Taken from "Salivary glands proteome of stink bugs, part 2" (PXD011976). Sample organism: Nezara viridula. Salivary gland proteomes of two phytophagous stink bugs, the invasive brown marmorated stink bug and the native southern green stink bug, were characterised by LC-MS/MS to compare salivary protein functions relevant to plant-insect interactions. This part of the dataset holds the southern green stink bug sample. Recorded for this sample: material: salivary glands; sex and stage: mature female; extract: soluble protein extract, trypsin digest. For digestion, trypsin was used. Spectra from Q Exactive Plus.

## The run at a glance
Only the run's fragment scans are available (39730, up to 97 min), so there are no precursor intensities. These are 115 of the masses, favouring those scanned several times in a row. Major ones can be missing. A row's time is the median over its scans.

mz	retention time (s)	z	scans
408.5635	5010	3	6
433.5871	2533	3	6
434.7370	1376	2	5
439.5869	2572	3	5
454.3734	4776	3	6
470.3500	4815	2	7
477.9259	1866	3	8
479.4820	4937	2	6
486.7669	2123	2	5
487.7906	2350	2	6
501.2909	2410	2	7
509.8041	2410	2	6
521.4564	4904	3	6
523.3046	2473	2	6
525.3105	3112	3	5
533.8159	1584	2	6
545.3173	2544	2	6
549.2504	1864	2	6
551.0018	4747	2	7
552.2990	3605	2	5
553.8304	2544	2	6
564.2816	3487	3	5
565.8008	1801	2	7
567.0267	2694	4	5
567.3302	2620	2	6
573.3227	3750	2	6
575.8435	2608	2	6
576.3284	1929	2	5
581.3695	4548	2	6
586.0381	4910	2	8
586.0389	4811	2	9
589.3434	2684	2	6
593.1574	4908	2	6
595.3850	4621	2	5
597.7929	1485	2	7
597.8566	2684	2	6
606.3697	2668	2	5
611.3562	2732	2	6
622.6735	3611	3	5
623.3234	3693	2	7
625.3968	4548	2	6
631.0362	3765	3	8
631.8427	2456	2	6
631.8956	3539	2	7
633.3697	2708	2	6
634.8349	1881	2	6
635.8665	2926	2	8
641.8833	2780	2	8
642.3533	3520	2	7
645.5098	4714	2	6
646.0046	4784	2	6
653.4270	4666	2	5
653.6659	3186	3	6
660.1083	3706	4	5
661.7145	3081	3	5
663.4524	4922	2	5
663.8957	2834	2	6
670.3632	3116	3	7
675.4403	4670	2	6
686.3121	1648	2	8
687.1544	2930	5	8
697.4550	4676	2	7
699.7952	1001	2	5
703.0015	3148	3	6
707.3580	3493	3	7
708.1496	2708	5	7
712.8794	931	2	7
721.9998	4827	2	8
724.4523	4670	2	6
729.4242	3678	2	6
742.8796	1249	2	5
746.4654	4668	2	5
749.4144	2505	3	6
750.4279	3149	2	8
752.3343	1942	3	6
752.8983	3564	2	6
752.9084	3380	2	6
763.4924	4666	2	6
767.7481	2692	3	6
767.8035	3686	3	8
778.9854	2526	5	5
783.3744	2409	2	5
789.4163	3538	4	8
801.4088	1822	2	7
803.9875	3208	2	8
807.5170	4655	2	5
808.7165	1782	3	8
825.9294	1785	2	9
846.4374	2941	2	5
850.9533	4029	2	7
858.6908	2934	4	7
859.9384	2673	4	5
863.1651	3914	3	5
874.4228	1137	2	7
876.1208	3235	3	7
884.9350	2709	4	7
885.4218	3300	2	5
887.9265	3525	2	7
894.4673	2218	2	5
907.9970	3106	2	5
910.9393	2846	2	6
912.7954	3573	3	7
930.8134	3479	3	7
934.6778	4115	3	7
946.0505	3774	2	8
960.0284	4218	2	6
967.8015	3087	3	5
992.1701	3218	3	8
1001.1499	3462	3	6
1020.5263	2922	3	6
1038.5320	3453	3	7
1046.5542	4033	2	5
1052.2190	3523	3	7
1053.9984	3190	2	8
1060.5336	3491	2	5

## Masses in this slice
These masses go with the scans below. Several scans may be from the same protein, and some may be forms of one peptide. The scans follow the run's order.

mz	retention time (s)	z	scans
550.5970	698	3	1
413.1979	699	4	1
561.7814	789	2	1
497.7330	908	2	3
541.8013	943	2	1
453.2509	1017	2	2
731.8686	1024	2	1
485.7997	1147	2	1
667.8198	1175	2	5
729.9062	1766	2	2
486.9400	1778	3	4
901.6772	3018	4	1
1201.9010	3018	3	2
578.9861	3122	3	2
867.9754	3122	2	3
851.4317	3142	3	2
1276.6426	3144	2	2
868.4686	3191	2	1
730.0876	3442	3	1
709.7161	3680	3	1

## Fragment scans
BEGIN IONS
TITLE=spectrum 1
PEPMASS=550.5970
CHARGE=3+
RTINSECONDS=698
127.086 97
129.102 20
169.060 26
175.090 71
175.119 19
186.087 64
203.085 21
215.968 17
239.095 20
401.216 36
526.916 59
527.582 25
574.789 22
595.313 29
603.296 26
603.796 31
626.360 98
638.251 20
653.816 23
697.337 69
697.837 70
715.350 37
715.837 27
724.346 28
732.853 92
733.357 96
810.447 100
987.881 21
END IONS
Suggested sequence: AMEEHNQPSPKPER - 90%
Fragment ions: 810.447 y7, 626.360 y5, 175.090 a2, 526.916 y13^3, 715.350 y12-H2O^2, 401.216 y3, 595.313 y10^2, 724.346 y12^2, 715.837 y12-NH3^2, 203.085 b2, 175.119 y1

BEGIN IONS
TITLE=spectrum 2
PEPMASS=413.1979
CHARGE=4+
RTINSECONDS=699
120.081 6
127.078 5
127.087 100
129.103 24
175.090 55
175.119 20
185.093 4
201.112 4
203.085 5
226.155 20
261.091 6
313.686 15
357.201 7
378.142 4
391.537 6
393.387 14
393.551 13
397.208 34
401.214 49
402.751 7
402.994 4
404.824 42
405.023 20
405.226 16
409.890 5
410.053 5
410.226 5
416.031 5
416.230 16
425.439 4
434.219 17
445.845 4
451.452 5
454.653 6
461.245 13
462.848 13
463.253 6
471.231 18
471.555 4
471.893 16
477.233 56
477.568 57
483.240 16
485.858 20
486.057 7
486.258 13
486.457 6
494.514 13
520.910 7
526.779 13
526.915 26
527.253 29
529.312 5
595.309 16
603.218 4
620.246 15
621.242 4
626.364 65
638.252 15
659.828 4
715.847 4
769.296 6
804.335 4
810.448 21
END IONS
Same neutral mass as scan 1, at another charge and at about the same time. The peaks in common include that scan's b2, y1, y3, y5, y7, y10^2 and y13^3.
Suggested sequence: AMEEHNQPSPKPER - 99%
Fragment ions: 626.364 y5, 175.090 a2, 401.214 y3, 397.208 y10^3, 527.253 y13^3 iso1, 526.915 y13^3, 810.448 y7, 175.119 y1, 595.309 y10^2, 483.240 y12^3, 313.686 y5^2, 526.779 y9^2, 461.245 y8-NH3^2, 357.201 y6^2, 203.085 b2, 529.312 y4, 659.828 y11^2, 201.112 y3^2

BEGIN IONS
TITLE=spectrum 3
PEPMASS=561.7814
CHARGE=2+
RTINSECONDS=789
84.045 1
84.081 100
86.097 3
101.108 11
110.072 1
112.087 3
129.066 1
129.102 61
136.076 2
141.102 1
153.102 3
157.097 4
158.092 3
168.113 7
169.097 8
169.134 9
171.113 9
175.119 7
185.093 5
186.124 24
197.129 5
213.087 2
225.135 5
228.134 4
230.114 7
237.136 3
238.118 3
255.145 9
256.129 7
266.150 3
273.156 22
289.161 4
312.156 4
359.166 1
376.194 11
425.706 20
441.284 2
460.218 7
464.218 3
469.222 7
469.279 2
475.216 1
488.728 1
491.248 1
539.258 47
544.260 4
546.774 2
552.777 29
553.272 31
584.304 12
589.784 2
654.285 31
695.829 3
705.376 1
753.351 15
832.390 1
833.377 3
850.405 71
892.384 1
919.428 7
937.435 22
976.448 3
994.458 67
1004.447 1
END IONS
Suggested sequence: KGSPVDYSGGR - 99%
Fragment ions: 84.081 Imm-K-NH3, 850.405 y8, 994.458 y10, 539.258 y5, 654.285 y6, 553.272 precursor-NH3^2, 552.777 precursor-H2O^2, 186.124 b2, 273.156 b3, 937.435 y9, 425.706 y8^2, 753.351 y7, 584.304 b6, 101.108 a1, 376.194 y4, 169.134 PV-CO internal, 255.145 b3-H2O, 169.097 b2-NH3, 919.428 y9-H2O, 460.218 y9-H2O^2, 256.129 b3-NH3, 469.222 y9^2, 168.113 b2-H2O, 175.119 y1, 197.129 PV internal, 185.093 SP internal, 289.161 y3, 312.156 PVD internal, 157.097 SP-CO internal, 158.092 y1-NH3, 833.377 y8-NH3, 976.448 y10-H2O, 112.087 Imm-R-NH3, 441.284 a5, 469.279 b5, 136.076 Imm-Y, 475.216 PVDY internal, 832.390 y8-H2O, 359.166 y4-NH3, 488.728 y10-H2O^2

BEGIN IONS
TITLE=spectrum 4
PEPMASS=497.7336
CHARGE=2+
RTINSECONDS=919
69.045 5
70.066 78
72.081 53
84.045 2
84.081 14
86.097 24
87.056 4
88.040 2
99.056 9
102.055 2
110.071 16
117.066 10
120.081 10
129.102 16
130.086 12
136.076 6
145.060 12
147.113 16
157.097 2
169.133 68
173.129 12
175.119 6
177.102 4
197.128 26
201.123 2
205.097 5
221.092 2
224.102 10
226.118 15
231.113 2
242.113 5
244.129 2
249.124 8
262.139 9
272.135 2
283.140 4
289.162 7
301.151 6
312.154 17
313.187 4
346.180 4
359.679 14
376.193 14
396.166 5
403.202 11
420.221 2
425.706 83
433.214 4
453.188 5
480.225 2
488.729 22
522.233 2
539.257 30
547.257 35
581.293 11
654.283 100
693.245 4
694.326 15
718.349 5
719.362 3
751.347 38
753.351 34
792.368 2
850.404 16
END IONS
Relative to scan 3, this peptide measures about 128.10 Da lighter. The peaks in common include scan 3's y1, y3, y4, y5, y6, y7, y8 and y8^2. Moved by the same mass: that scan's b3 to 145.060 (b2 here).
Suggested sequence: GSPVDYSGGR - 99%
Fragment ions: 654.283 y6, 425.706 y8^2, 70.066 Imm-P, 169.133 PV-CO internal, 72.081 Imm-V, 753.351 y7, 539.257 y5, 197.128 PV internal, 488.729 precursor-H2O^2, 312.154 PVD internal, 850.404 y8, 376.193 y4, 145.060 b2, 117.066 a2, 224.102 b3-H2O, 289.162 y3, 136.076 Imm-Y, 175.119 y1, 242.113 b3, 88.040 Imm-D, 522.233 y5-NH3, 272.135 y3-NH3

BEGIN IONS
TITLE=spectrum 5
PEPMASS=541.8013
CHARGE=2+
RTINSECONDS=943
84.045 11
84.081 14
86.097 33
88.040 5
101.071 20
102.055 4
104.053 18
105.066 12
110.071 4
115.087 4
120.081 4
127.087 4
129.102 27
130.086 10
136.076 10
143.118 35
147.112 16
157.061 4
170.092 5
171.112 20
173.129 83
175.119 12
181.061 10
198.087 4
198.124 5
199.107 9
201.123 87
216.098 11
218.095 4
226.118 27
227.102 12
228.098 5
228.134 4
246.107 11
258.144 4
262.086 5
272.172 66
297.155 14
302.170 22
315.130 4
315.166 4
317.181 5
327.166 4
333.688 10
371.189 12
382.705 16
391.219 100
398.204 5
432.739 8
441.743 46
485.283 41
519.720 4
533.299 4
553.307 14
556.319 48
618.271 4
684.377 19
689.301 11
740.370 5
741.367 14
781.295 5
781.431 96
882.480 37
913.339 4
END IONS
Suggested sequence: TVTPQAPVNR - 99%
Fragment ions: 391.219 y7^2, 781.431 y7, 201.123 b2, 173.129 a2, 556.319 y5, 441.743 y8^2, 485.283 y4, 882.480 y8, 226.118 PQ internal, 302.170 b3, 171.112 TP-CO internal, 101.071 Imm-Q, 684.377 y6, 382.705 y7-NH3^2, 297.155 PQA internal, 175.119 y1, 84.045 Imm-Q-NH3, 199.107 TP internal, 432.739 y8-H2O^2, 398.204 TPQA internal, 198.124 PQ-CO internal, 327.166 TPQ internal

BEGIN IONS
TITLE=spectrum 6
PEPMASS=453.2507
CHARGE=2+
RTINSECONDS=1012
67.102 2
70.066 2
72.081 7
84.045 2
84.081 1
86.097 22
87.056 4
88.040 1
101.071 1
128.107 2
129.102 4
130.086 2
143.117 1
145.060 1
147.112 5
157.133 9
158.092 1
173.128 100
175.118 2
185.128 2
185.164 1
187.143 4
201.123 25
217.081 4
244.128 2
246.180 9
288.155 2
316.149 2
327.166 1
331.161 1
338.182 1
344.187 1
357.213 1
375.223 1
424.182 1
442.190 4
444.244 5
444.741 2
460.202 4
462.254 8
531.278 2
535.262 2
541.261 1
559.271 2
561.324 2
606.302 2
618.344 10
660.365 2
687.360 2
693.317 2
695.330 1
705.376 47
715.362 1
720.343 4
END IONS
Suggested sequence: SLSGVSEVK - 99%
Fragment ions: 173.128 a2, 705.376 y7, 201.123 b2, 86.097 Imm-L/I, 618.344 y6, 246.180 y2, 462.254 y4, 72.081 Imm-V, 444.244 b5, 147.112 y1, 217.081 SE internal, 129.102 y1-H2O, 561.324 y5, 687.360 y7-H2O, 288.155 b3, 244.128 SGV internal, 316.149 VSE internal, 130.086 y1-NH3, 444.741 precursor-NH3^2, 84.045 Imm-E-H2O, 531.278 b6, 375.223 y3, 344.187 y7-H2O^2, 357.213 y3-H2O, 84.081 Imm-K-NH3, 327.166 b4-H2O, 145.060 SG internal, 331.161 SGVS internal

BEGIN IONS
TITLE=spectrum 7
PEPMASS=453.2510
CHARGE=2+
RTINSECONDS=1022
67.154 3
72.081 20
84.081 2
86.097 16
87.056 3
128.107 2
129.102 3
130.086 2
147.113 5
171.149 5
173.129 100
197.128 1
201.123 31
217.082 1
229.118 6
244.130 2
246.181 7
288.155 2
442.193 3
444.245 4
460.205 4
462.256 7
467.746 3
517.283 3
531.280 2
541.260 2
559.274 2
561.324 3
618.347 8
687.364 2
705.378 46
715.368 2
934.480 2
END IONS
The same precursor as scan 6 and at about the same time. Recurring here: that scan's b5, b6, y1, y2, y4, y5, y6 and y7.
Suggested sequence: SLSGVSEVK - 99%
Fragment ions: 173.129 a2, 705.378 y7, 201.123 b2, 72.081 Imm-V, 86.097 Imm-L/I, 618.347 y6, 462.256 y4, 246.181 y2, 229.118 EV internal, 147.113 y1, 444.245 b5, 561.324 y5, 129.102 y1-H2O, 130.086 y1-NH3, 531.280 b6, 288.155 b3, 244.130 SGV internal, 84.081 Imm-K-NH3, 687.364 y7-H2O, 217.082 SE internal

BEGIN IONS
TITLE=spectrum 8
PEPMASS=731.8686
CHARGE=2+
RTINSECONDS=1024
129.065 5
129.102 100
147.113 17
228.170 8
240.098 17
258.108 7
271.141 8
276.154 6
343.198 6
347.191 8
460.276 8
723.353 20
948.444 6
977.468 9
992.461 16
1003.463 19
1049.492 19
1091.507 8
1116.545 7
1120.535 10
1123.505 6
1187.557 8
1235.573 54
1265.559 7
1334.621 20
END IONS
Suggested sequence: KVDATEETELAEK - 99%
Fragment ions: 129.102 y1-H2O, 1235.573 y11, 723.353 precursor-NH3^2, 1334.621 y12, 1049.492 y9, 1003.463 b9, 147.113 y1, 1120.535 y10, 228.170 b2, 347.191 y3, 1187.557 b11, 460.276 y4, 1116.545 b10, 343.198 b3, 276.154 y2, 948.444 y8

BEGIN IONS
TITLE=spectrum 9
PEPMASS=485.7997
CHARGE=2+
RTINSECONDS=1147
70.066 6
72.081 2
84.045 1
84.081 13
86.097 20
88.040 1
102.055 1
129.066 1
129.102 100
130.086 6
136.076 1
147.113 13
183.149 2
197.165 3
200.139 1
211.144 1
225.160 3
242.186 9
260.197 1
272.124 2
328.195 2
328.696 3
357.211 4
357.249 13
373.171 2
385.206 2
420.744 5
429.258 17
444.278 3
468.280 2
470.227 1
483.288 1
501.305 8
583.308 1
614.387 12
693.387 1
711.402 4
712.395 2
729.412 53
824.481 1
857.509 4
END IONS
Suggested sequence: LKDLGSPIK - 99%
Fragment ions: 129.102 y1-H2O, 729.412 y7, 86.097 Imm-L/I, 429.258 y8^2, 84.081 Imm-K-NH3, 147.113 y1, 357.249 y3, 614.387 y6, 242.186 b2, 501.305 y5, 70.066 Imm-P, 130.086 y1-NH3, 420.744 y8-NH3^2, 857.509 y8, 357.211 b3, 711.402 b7, 444.278 y4, 225.160 b2-NH3, 183.149 PI-CO internal, 373.171 DLGS internal, 88.040 Imm-D, 824.481 b8, 211.144 PI internal, 483.288 y5-H2O, 260.197 y2, 693.387 b7-H2O

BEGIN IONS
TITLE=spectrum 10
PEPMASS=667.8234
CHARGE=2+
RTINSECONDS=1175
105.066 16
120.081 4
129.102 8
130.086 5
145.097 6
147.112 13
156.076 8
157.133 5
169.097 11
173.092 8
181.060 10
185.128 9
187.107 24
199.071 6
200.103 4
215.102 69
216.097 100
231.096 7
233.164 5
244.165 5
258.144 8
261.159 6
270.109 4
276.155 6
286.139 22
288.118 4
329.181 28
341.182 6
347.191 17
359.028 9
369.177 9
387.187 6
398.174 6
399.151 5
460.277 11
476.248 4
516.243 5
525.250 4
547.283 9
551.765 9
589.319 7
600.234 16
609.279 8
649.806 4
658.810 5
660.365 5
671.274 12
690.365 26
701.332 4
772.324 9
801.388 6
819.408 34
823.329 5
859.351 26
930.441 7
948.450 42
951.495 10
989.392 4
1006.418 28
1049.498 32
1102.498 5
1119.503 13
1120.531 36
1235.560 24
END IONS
Against scan 8, the neutral mass is about 128.09 Da lighter. Shared peaks include scan 8's y1, y2, y3, y4, y8, y9, y10 and y11. Moved by the same mass: scan 8's b3 to 215.102 (b2 here).
Suggested sequence: VDATEETELAEK - 90%
Fragment ions: 215.102 b2, 948.450 y8, 1120.531 y10, 819.408 y7, 1049.498 y9, 329.181 y3-H2O, 690.365 y6, 187.107 a2, 1235.560 y11, 286.139 b3, 347.191 y3, 147.112 y1, 460.277 y4, 185.128 LA internal, 369.177 b4-H2O, 551.765 y10-H2O^2, 173.092 AT internal, 258.144 a3, 129.102 y1-H2O, 609.279 y11-H2O^2, 231.096 TE internal, 930.441 y8-H2O, 589.319 y5, 276.155 y2, 387.187 b4, 145.097 AT-CO internal, 130.086 y1-NH3, 658.810 precursor-H2O^2, 516.243 y9-H2O^2, 157.133 LA-CO internal, 270.109 DAT-H2O internal, 525.250 y9^2, 288.118 DAT internal

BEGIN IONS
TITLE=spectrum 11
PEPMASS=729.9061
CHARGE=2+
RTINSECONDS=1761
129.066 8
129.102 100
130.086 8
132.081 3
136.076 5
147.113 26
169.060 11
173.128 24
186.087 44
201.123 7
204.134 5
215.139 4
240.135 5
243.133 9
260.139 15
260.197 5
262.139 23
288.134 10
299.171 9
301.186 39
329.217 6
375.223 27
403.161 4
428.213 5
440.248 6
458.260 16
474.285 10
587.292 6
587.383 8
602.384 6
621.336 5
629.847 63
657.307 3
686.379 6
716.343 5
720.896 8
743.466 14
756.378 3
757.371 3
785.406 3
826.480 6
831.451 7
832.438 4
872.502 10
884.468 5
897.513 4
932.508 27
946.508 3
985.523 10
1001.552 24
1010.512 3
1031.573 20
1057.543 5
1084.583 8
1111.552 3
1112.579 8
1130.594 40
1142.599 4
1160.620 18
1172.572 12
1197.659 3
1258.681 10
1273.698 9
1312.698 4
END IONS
Suggested sequence: SLKEEEGVLVLDK - 99%
Fragment ions: 129.102 y1-H2O, 629.847 y11^2, 1130.594 y10, 375.223 y3, 147.113 y1, 173.128 a2, 1001.552 y9, 262.139 y2, 458.260 b4, 743.466 y7, 474.285 y4, 872.502 y8, 1258.681 y11, 985.523 b9, 130.086 y1-NH3, 587.383 y5, 720.896 precursor-H2O^2, 1112.579 y10-H2O, 1084.583 b10, 201.123 b2, 686.379 y12^2, 329.217 b3, 440.248 b4-H2O, 716.343 b6, 428.213 b8-NH3^2, 621.336 y11-NH3^2, 1312.698 b12, 1197.659 b11

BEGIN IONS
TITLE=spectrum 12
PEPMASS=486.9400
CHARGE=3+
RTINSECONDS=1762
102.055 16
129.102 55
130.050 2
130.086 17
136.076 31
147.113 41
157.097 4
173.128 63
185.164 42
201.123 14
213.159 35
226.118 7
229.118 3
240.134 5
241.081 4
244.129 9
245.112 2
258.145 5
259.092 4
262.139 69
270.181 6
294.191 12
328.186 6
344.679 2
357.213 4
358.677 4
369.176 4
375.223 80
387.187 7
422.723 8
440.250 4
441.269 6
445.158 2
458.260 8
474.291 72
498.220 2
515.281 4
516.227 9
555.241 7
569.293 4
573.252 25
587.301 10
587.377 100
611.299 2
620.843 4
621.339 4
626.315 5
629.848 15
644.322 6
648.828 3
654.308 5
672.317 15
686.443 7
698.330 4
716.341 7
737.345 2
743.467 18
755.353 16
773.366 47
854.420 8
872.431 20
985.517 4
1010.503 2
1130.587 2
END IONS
The same neutral mass as scan 11, at another charge and at about the same time. The peaks in common include that scan's y1, y2, y3, y4, y5, y7, y10 and y11^2.
Suggested sequence: SLKEEEGVLVLDK - 99%
Fragment ions: 587.377 y5, 375.223 y3, 474.291 y4, 262.139 y2, 173.128 a2, 129.102 y1-H2O, 773.366 b7, 185.164 VL-CO internal, 147.113 y1, 213.159 VL internal, 872.431 b8, 743.467 y7, 130.086 y1-NH3, 102.055 Imm-E, 755.353 b7-H2O, 629.848 y11^2, 201.123 b2, 294.191 y5^2, 587.301 b5, 244.129 y2-H2O, 516.227 KEEE internal, 458.260 b4, 854.420 b8-H2O, 686.443 y6, 387.187 b7^2, 716.341 b6, 328.186 VLD internal, 441.269 LVLD internal, 270.181 GVL internal, 258.145 KE internal, 240.134 KE-H2O internal, 440.250 b4-H2O, 621.339 y11-NH3^2, 698.330 b6-H2O, 620.843 y11-H2O^2, 569.293 b5-H2O, 357.213 y3-H2O, 985.517 b9, 259.092 EE internal, 358.677 b6^2, 157.097 GV internal, 241.081 EE-H2O internal, 229.118 LD internal, 1130.587 y10, 445.158 EEEG internal, 245.112 y2-NH3

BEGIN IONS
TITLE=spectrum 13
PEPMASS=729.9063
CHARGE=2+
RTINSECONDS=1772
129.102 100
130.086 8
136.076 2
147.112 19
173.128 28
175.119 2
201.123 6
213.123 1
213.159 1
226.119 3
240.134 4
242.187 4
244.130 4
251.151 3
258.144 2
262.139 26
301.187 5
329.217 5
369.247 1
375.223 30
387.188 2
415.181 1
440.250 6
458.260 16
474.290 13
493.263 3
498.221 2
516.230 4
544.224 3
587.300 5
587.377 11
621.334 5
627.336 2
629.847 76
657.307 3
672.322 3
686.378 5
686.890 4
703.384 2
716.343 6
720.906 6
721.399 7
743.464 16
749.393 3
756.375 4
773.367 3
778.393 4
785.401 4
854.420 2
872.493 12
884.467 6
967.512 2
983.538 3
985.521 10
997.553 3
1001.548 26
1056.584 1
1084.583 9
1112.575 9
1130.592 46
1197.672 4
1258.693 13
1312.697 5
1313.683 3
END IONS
Same neutral mass as scan 12, at another charge and at about the same time. Shared peaks include scan 12's y1, y2, y3, y4, y5, y7, y10 and y11^2.
Suggested sequence: SLKEEEGVLVLDK - 99%
Fragment ions: 129.102 y1-H2O, 629.847 y11^2, 1130.592 y10, 375.223 y3, 173.128 a2, 262.139 y2, 1001.548 y9, 147.112 y1, 458.260 b4, 743.464 y7, 474.290 y4, 1258.693 y11, 587.377 y5, 985.521 b9, 1112.575 y10-H2O, 1084.583 b10, 130.086 y1-NH3, 721.399 precursor-NH3^2, 440.250 b4-H2O, 201.123 b2, 720.906 precursor-H2O^2, 716.343 b6, 621.334 y11-NH3^2, 329.217 b3, 1312.697 b12, 587.300 b5, 1197.672 b11, 240.134 KE-H2O internal, 516.230 KEEE internal, 242.187 LK internal, 244.130 y2-H2O, 983.538 y9-H2O, 773.367 b7, 493.263 b9^2, 258.144 KE internal, 854.420 b8-H2O, 387.188 b7^2, 967.512 b9-H2O, 213.159 VL internal, 415.181 EEGV internal, 369.247 GVLV internal, 1056.584 a10

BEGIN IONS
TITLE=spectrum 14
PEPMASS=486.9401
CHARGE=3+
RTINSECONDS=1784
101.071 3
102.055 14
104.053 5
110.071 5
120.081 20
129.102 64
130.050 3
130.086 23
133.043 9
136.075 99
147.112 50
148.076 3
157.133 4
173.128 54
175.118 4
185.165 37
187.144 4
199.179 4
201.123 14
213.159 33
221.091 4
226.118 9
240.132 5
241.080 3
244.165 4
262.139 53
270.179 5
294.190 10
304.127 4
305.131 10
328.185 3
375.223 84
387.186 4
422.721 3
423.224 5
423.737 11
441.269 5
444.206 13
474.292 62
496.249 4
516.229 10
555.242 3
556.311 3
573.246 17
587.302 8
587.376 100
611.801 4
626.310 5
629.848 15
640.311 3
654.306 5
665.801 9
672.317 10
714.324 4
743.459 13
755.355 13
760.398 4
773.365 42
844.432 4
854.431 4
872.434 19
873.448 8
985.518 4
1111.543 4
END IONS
Same precursor as scan 12 and at about the same time. Recurring here: that scan's y1, y2, y3, y4, y5, y5^2, y7 and y11^2.
Suggested sequence: SLKEEEGVLVLDK - 99%
Fragment ions: 587.376 y5, 375.223 y3, 129.102 y1-H2O, 474.292 y4, 173.128 a2, 262.139 y2, 147.112 y1, 773.365 b7, 185.165 VL-CO internal, 213.159 VL internal, 130.086 y1-NH3, 872.434 b8, 629.848 y11^2, 201.123 b2, 102.055 Imm-E, 755.355 b7-H2O, 743.459 y7, 516.229 KEEE internal, 294.190 y5^2, 587.302 b5, 441.269 LVLD internal, 270.179 GVL internal, 985.518 b9, 854.431 b8-H2O, 387.186 b7^2, 328.185 VLD internal

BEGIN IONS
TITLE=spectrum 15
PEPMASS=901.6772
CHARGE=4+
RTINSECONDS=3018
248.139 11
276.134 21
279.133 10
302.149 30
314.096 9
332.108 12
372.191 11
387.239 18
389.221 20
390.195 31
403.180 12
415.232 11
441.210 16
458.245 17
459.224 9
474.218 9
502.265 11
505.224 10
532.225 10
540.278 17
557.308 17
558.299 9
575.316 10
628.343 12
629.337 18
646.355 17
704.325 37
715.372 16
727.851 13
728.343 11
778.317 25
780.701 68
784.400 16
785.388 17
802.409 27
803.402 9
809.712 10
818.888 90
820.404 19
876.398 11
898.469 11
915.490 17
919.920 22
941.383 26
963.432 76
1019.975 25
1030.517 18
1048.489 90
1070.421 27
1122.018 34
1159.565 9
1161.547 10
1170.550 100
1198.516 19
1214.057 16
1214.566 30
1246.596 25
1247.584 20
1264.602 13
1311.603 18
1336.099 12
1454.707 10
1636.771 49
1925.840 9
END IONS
Suggested sequence: QFISVASSIDESPFGISSDPEVLKEYGSEDGEGK - 99%
Fragment ions: 1170.550 y22^2, 818.888 y15^2, 1048.489 y20^2, 963.432 y18^2, 780.701 y22^3, 1636.771 y15, 1122.018 y21^2, 390.195 y4, 1214.566 y23^2 iso1, 302.149 PFG internal, 1070.421 y10, 802.409 b8-H2O, 941.383 y9, 778.317 y8, 1246.596 b12-H2O, 1019.975 y19^2, 919.920 y17^2, 276.134 b2, 1247.584 b12-NH3, 389.221 b3, 1198.516 y11, 629.337 b6-NH3, 1311.603 y12, 1030.517 b10-H2O, 646.355 b6, 915.490 b9-H2O, 557.308 b5-H2O, 458.245 b4-H2O, 1214.057 y23^2, 715.372 b7-H2O, 1264.602 b12, 1336.099 y25^2, 628.343 b6-H2O, 332.108 DES internal, 403.180 SSID internal, 372.191 b3-NH3, 415.232 PFGI internal, 248.139 a2, 876.398 y16^2, 502.265 PFGIS internal, 575.316 b5, 1161.547 y22-H2O^2, 809.712 y23^3, 505.224 y5, 803.402 b8-NH3, 314.096 DES-H2O internal, 1925.840 y18, 558.299 b5-NH3, 1159.565 b11-H2O, 459.224 b4-NH3

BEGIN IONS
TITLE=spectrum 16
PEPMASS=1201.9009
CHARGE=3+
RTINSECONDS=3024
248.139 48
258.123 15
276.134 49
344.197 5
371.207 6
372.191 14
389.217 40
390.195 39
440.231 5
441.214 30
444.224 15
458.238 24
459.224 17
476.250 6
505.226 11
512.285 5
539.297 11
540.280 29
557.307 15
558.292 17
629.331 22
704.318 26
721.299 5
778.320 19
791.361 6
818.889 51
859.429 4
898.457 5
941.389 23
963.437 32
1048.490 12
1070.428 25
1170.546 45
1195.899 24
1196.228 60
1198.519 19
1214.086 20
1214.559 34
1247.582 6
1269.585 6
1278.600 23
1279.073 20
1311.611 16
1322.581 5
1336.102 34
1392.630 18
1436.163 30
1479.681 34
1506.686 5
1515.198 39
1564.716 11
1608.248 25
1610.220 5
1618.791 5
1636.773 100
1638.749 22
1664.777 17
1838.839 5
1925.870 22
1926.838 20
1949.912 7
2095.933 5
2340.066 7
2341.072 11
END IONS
Same neutral mass as scan 15, in a different charge state and at about the same time. Shared peaks include scan 15's y12, y15, y15^2, y18, y18^2, y20^2, y22^2 and y25^2.
Suggested sequence: QFISVASSIDESPFGISSDPEVLKEYGSEDGEGK - 99%
Fragment ions: 1636.773 y15, 1196.228 precursor-NH3^3, 818.889 y15^2, 276.134 b2, 248.139 a2, 1170.546 y22^2, 389.217 b3, 390.195 y4, 1515.198 y29^2, 1336.102 y25^2, 1479.681 y28^2, 963.437 y18^2, 1436.163 y27^2, 1608.248 y31^2, 1070.428 y10, 458.238 b4-H2O, 1195.899 precursor-H2O^3, 1278.600 y24^2, 941.389 y9, 1925.870 y18, 629.331 b6-NH3, 1214.086 y23^2, 1198.519 y11, 778.320 y8, 1392.630 y26^2, 558.292 b5-NH3, 1664.777 y32^2, 459.224 b4-NH3, 1311.611 y12, 258.123 b2-H2O, 557.307 b5-H2O, 372.191 b3-NH3, 1048.490 y20^2, 2341.072 y22 iso1, 505.226 y5, 1564.716 y30^2, 1949.912 b19-H2O, 2340.066 y22, 371.207 b3-H2O, 1247.582 b12-NH3, 476.250 b4, 1269.585 y24-H2O^2, 1618.791 y15-H2O, 1838.839 y17, 1506.686 y29-NH3^2, 721.299 y7, 2095.933 y20

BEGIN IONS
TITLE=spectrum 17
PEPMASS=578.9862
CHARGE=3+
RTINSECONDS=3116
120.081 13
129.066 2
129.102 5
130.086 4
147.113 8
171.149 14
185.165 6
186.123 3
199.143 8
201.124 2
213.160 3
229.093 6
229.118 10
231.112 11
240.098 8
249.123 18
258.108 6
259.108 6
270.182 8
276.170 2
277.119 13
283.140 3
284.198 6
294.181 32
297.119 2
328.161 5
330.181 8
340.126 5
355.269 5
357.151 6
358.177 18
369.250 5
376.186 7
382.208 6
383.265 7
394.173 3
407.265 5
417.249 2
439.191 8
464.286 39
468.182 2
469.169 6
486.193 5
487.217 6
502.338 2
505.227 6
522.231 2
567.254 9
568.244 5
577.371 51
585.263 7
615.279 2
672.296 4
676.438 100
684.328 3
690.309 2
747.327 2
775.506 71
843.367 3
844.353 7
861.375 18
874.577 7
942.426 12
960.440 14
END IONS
Suggested sequence: EFVEQGGNVVVLGLFK - 99%
Fragment ions: 676.438 y6, 775.506 y7, 577.371 y5, 464.286 y4, 294.181 y2, 249.123 a2, 861.375 b8, 358.177 b3-H2O, 171.149 VV-CO internal, 960.440 b9, 120.081 Imm-F, 277.119 b2, 942.426 b9-H2O, 229.118 VE internal, 270.182 VLG internal, 199.143 VV internal, 147.113 y1, 240.098 EQ-H2O internal, 844.353 b8-NH3, 874.577 y8, 376.186 b3, 383.265 VLGL internal, 357.151 QGGN internal, 229.093 GGN internal, 258.108 EQ internal, 259.108 b2-H2O, 284.198 LGL internal, 505.227 b4, 487.217 b4-H2O, 185.165 VL-CO internal, 369.250 VVLG internal, 328.161 GGNV internal, 129.102 y1-H2O, 407.265 y3, 672.296 b6-H2O, 130.086 y1-NH3, 843.367 b8-H2O, 213.160 VL internal, 276.170 y2-H2O, 201.124 VE-CO internal, 615.279 b5-H2O, 747.327 b7, 690.309 b6

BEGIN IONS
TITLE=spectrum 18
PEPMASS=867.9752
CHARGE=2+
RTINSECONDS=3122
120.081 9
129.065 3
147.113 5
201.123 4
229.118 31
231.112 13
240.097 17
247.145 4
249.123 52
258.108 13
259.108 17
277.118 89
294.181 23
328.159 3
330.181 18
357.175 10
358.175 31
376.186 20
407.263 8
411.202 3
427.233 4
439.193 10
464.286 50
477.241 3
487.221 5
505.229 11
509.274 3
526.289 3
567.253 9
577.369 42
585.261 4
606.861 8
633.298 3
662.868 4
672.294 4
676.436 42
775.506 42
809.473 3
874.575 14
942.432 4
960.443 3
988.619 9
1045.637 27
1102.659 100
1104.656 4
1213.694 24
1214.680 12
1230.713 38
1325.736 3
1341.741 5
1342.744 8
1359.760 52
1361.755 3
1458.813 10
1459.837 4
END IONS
The same neutral mass as scan 17, in a different charge state and at about the same time. The peaks in common include scan 17's y1, y2, y3, y4, y5, y6, y7 and y8.
Suggested sequence: EFVEQGGNVVVLGLFK - 99%
Fragment ions: 1102.659 y11, 277.118 b2, 249.123 a2, 1359.760 y13, 464.286 y4, 577.369 y5, 775.506 y7, 676.436 y6, 1230.713 y12, 229.118 VE internal, 358.175 b3-H2O, 1045.637 y10, 1213.694 y12-NH3, 294.181 y2, 376.186 b3, 240.097 EQ-H2O internal, 259.108 b2-H2O, 874.575 y8, 258.108 EQ internal, 505.229 b4, 357.175 VEQ internal, 988.619 y9, 120.081 Imm-F, 407.263 y3, 1342.744 y13-NH3, 147.113 y1, 487.221 b4-H2O, 1341.741 y13-H2O, 672.294 b6-H2O, 201.123 VE-CO internal, 942.432 b9-H2O, 247.145 FV internal, 960.443 b9, 328.159 GGNV internal

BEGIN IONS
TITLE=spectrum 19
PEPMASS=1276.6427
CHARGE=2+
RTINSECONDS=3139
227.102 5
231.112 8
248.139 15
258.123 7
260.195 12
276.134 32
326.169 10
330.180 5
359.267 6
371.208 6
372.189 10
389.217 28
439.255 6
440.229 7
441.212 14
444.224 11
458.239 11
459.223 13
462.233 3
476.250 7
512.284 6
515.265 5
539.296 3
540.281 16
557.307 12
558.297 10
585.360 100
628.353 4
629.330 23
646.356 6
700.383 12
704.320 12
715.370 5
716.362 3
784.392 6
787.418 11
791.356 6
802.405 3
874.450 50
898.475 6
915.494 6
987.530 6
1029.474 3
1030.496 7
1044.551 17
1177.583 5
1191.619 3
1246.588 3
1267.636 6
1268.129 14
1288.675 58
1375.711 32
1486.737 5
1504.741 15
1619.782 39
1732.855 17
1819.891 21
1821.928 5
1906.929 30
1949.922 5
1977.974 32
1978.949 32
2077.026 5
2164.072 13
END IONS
Against scan 15, this peptide measures about 1051.41 Da lighter. Shared peaks include scan 15's b2, b3 and b6. Moved by the same mass: scan 15's y12 to 260.195 (y2 here), y15 to 585.360 (y5 here), y18 to 874.450 (y8 here).
Suggested sequence: QFISVASSIDESPFGISSDPEVLK - 99%
Fragment ions: 585.360 y5, 1288.675 y12, 874.450 y8, 1619.782 y15, 276.134 b2, 1977.974 y19, 1375.711 y13, 1906.929 y18, 389.217 b3, 629.330 b6-NH3, 1819.891 y17, 1732.855 y16, 1044.551 y10, 1504.741 y14, 248.139 a2, 1268.129 precursor-NH3^2, 459.223 b4-NH3, 2164.072 y21, 557.307 b5-H2O, 260.195 y2, 700.383 y6, 458.239 b4-H2O, 787.418 y7, 326.169 PEV internal, 372.189 b3-NH3, 558.297 b5-NH3, 258.123 b2-H2O, 476.250 b4, 1030.496 y20-NH3^2, 915.494 b9-H2O, 439.255 PEVL internal, 987.530 y9, 646.356 b6, 1267.636 precursor-H2O^2, 371.208 b3-H2O, 359.267 y3, 1486.737 y14-H2O, 1949.922 b19-H2O, 2077.026 y20, 227.102 PE internal, 715.370 b7-H2O, 1177.583 b11, 628.353 b6-H2O, 802.405 b8-H2O, 1191.619 y11, 1246.588 b12-H2O, 716.362 b7-NH3

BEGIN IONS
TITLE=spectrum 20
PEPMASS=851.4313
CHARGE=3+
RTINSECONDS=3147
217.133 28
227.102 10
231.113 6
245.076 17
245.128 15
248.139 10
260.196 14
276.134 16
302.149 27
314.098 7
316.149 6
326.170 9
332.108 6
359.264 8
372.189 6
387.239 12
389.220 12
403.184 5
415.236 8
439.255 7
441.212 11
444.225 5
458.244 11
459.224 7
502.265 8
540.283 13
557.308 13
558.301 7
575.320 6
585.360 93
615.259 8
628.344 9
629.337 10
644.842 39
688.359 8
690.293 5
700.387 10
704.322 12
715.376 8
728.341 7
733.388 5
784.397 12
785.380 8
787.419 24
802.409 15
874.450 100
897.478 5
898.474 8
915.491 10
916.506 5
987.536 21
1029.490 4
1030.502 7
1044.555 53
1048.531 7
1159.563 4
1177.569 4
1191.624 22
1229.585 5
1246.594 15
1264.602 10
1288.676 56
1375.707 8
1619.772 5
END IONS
Same neutral mass as scan 19, at another charge and at about the same time. Shared peaks include scan 19's y7, y8, y9, y10, y11, y12, y13 and y15.
Suggested sequence: QFISVASSIDESPFGISSDPEVLK - 99%
Fragment ions: 874.450 y8, 585.360 y5, 1288.676 y12, 1044.555 y10, 644.842 y12^2, 217.133 PF-CO internal, 302.149 PFG internal, 787.419 y7, 1191.624 y11, 987.536 y9, 245.076 DE internal, 276.134 b2, 245.128 PF internal, 1246.594 b12-H2O, 802.409 b8-H2O, 260.196 y2, 557.308 b5-H2O, 389.220 b3, 458.244 b4-H2O, 227.102 PE internal, 248.139 a2, 1264.602 b12, 700.387 y6, 915.491 b9-H2O, 326.170 PEV internal, 628.344 b6-H2O, 688.359 y13^2, 715.376 b7-H2O, 502.265 PFGIS internal, 1375.707 y13, 359.264 y3, 415.236 PFGI internal, 1048.531 b10, 314.098 DES-H2O internal, 439.255 PEVL internal, 459.224 b4-NH3, 332.108 DES internal, 316.149 SID internal, 372.189 b3-NH3, 575.320 b5, 403.184 SSID internal, 733.388 b7, 1619.772 y15, 1159.563 b11-H2O, 1177.569 b11

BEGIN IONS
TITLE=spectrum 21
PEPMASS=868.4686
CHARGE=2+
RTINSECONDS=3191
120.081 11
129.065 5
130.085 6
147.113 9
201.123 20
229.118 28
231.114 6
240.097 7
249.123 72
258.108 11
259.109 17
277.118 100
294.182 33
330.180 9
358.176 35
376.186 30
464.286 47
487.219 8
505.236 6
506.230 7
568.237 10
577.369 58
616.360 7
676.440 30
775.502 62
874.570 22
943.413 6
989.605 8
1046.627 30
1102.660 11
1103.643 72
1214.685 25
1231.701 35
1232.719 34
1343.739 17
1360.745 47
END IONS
Against scan 17, this peptide measures about 0.99 Da heavier. The peaks in common include that scan's b4, y1, y2, y4, y5, y6, y7 and y8.
Suggested sequence: EFVEQGGN(+0.98)VVVLGLFK - 99%
Fragment ions: 277.118 b2, 1103.643 y11, 249.123 a2, 775.502 y7, 577.369 y5, 464.286 y4, 1360.745 y13, 358.176 b3-H2O, 1231.701 y12, 294.182 y2, 676.440 y6, 376.186 b3, 1046.627 y10, 229.118 VE internal, 1214.685 y12-NH3, 874.570 y8, 201.123 VE-CO internal, 259.109 b2-H2O, 120.081 Imm-F, 258.108 EQ internal, 147.113 y1, 989.605 y9, 487.219 b4-H2O, 240.097 EQ-H2O internal, 616.360 y12^2, 943.413 b9-H2O, 130.085 y1-NH3, 505.236 b4

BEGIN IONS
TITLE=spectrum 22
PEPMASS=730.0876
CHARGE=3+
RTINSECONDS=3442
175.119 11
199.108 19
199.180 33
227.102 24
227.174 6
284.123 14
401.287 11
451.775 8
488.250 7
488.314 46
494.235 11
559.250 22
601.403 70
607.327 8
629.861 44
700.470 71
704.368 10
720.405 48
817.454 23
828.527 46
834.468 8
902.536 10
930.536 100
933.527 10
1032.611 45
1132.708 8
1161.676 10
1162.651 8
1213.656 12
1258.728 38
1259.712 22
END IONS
Suggested sequence: LLIQHDPLPEGFQVLSIIR - 99%
Fragment ions: 930.536 b8, 700.470 y6, 601.403 y5, 720.405 b6, 828.527 y7, 488.314 y4, 1032.611 y9, 629.861 y11^2, 1258.728 y11, 199.180 a2, 227.102 PE internal, 817.454 b7, 559.250 PEGFQ internal, 199.108 PE-CO internal, 284.123 PEG internal, 1213.656 b11, 175.119 y1, 401.287 y3, 494.235 IQHD internal, 1161.676 y10, 607.327 b11^2, 227.174 b2

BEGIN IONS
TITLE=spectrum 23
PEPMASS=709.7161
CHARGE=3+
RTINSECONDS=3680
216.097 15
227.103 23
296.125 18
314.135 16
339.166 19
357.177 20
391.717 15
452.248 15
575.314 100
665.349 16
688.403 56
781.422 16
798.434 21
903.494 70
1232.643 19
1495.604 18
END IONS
Suggested sequence: ENLLQSLPESLSQLSALER - 90%
Fragment ions: 575.314 y5, 903.494 y8, 688.403 y6, 227.103 PE internal, 798.434 b7, 357.177 b3, 339.166 b3-H2O, 1232.643 y11, 296.125 PES-H2O internal, 665.349 y12^2, 314.135 PES internal, 452.248 y8^2, 216.097 a2

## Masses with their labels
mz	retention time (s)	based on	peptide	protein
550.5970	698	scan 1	AMEEHNQPSPKPER	PDZ domain-containing protein (A0A9P0HDI2)
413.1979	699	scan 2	AMEEHNQPSPKPER	PDZ domain-containing protein (A0A9P0HDI2)
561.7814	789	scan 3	KGSPVDYSGGR	Protein disulfide-isomerase (A0A9P0HDX3)
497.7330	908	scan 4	GSPVDYSGGR	Protein disulfide-isomerase (A0A9P0HDX3)
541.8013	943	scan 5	TVTPQAPVNR	PDZ domain-containing protein (A0A9P0HDI2)
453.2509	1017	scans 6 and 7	SLSGVSEVK	Protein disulfide-isomerase (A0A9P0HDX3)
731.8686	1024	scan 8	KVDATEETELAEK	Protein disulfide-isomerase (A0A9P0HDX3)
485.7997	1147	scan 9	LKDLGSPIK	Protein disulfide-isomerase (A0A9P0HDX3)
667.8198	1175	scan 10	VDATEETELAEK	Protein disulfide-isomerase (A0A9P0HDX3)
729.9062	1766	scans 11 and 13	SLKEEEGVLVLDK	Protein disulfide-isomerase (A0A9P0HDX3)
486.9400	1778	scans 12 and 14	SLKEEEGVLVLDK	Protein disulfide-isomerase (A0A9P0HDX3)
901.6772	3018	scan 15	QFISVASSIDESPFGISSDPEVLKEYGSEDGEGK	Protein disulfide-isomerase (A0A9P0HDX3)
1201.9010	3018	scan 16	QFISVASSIDESPFGISSDPEVLKEYGSEDGEGK	Protein disulfide-isomerase (A0A9P0HDX3)
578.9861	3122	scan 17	EFVEQGGNVVVLGLFK	Protein disulfide-isomerase (A0A9P0HDX3)
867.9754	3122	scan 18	EFVEQGGNVVVLGLFK	Protein disulfide-isomerase (A0A9P0HDX3)
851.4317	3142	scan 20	QFISVASSIDESPFGISSDPEVLK	Protein disulfide-isomerase (A0A9P0HDX3)
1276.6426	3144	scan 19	QFISVASSIDESPFGISSDPEVLK	Protein disulfide-isomerase (A0A9P0HDX3)
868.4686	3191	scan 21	EFVEQGGN(+0.98)VVVLGLFK	Protein disulfide-isomerase (A0A9P0HDX3)
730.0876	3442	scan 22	LLIQHDPLPEGFQVLSIIR	PDZ domain-containing protein (A0A9P0HDI2)
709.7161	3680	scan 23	ENLLQSLPESLSQLSALER	PDZ domain-containing protein (A0A9P0HDI2)

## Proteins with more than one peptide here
- Scans 1, 2, 5, 22 and 23: 4 peptides of PDZ domain-containing protein (NEZAVI_LOCUS9625, A0A9P0HDI2). These scans cover residues 161-179, 948-957, 1178-1196 and 1451-1464 of its 1694 residues.
- Scans 3, 4, 6, 7, 8, 9, 10, 11, 12, 13, 14, 15, 16, 17, 18, 19, 20 and 21: 10 peptides of Protein disulfide-isomerase (NEZAVI_LOCUS9495, A0A9P0HDX3). These scans cover residues 18-30, 69-77, 80-92, 106-116, 135-159 and 168-201 of its 505 residues.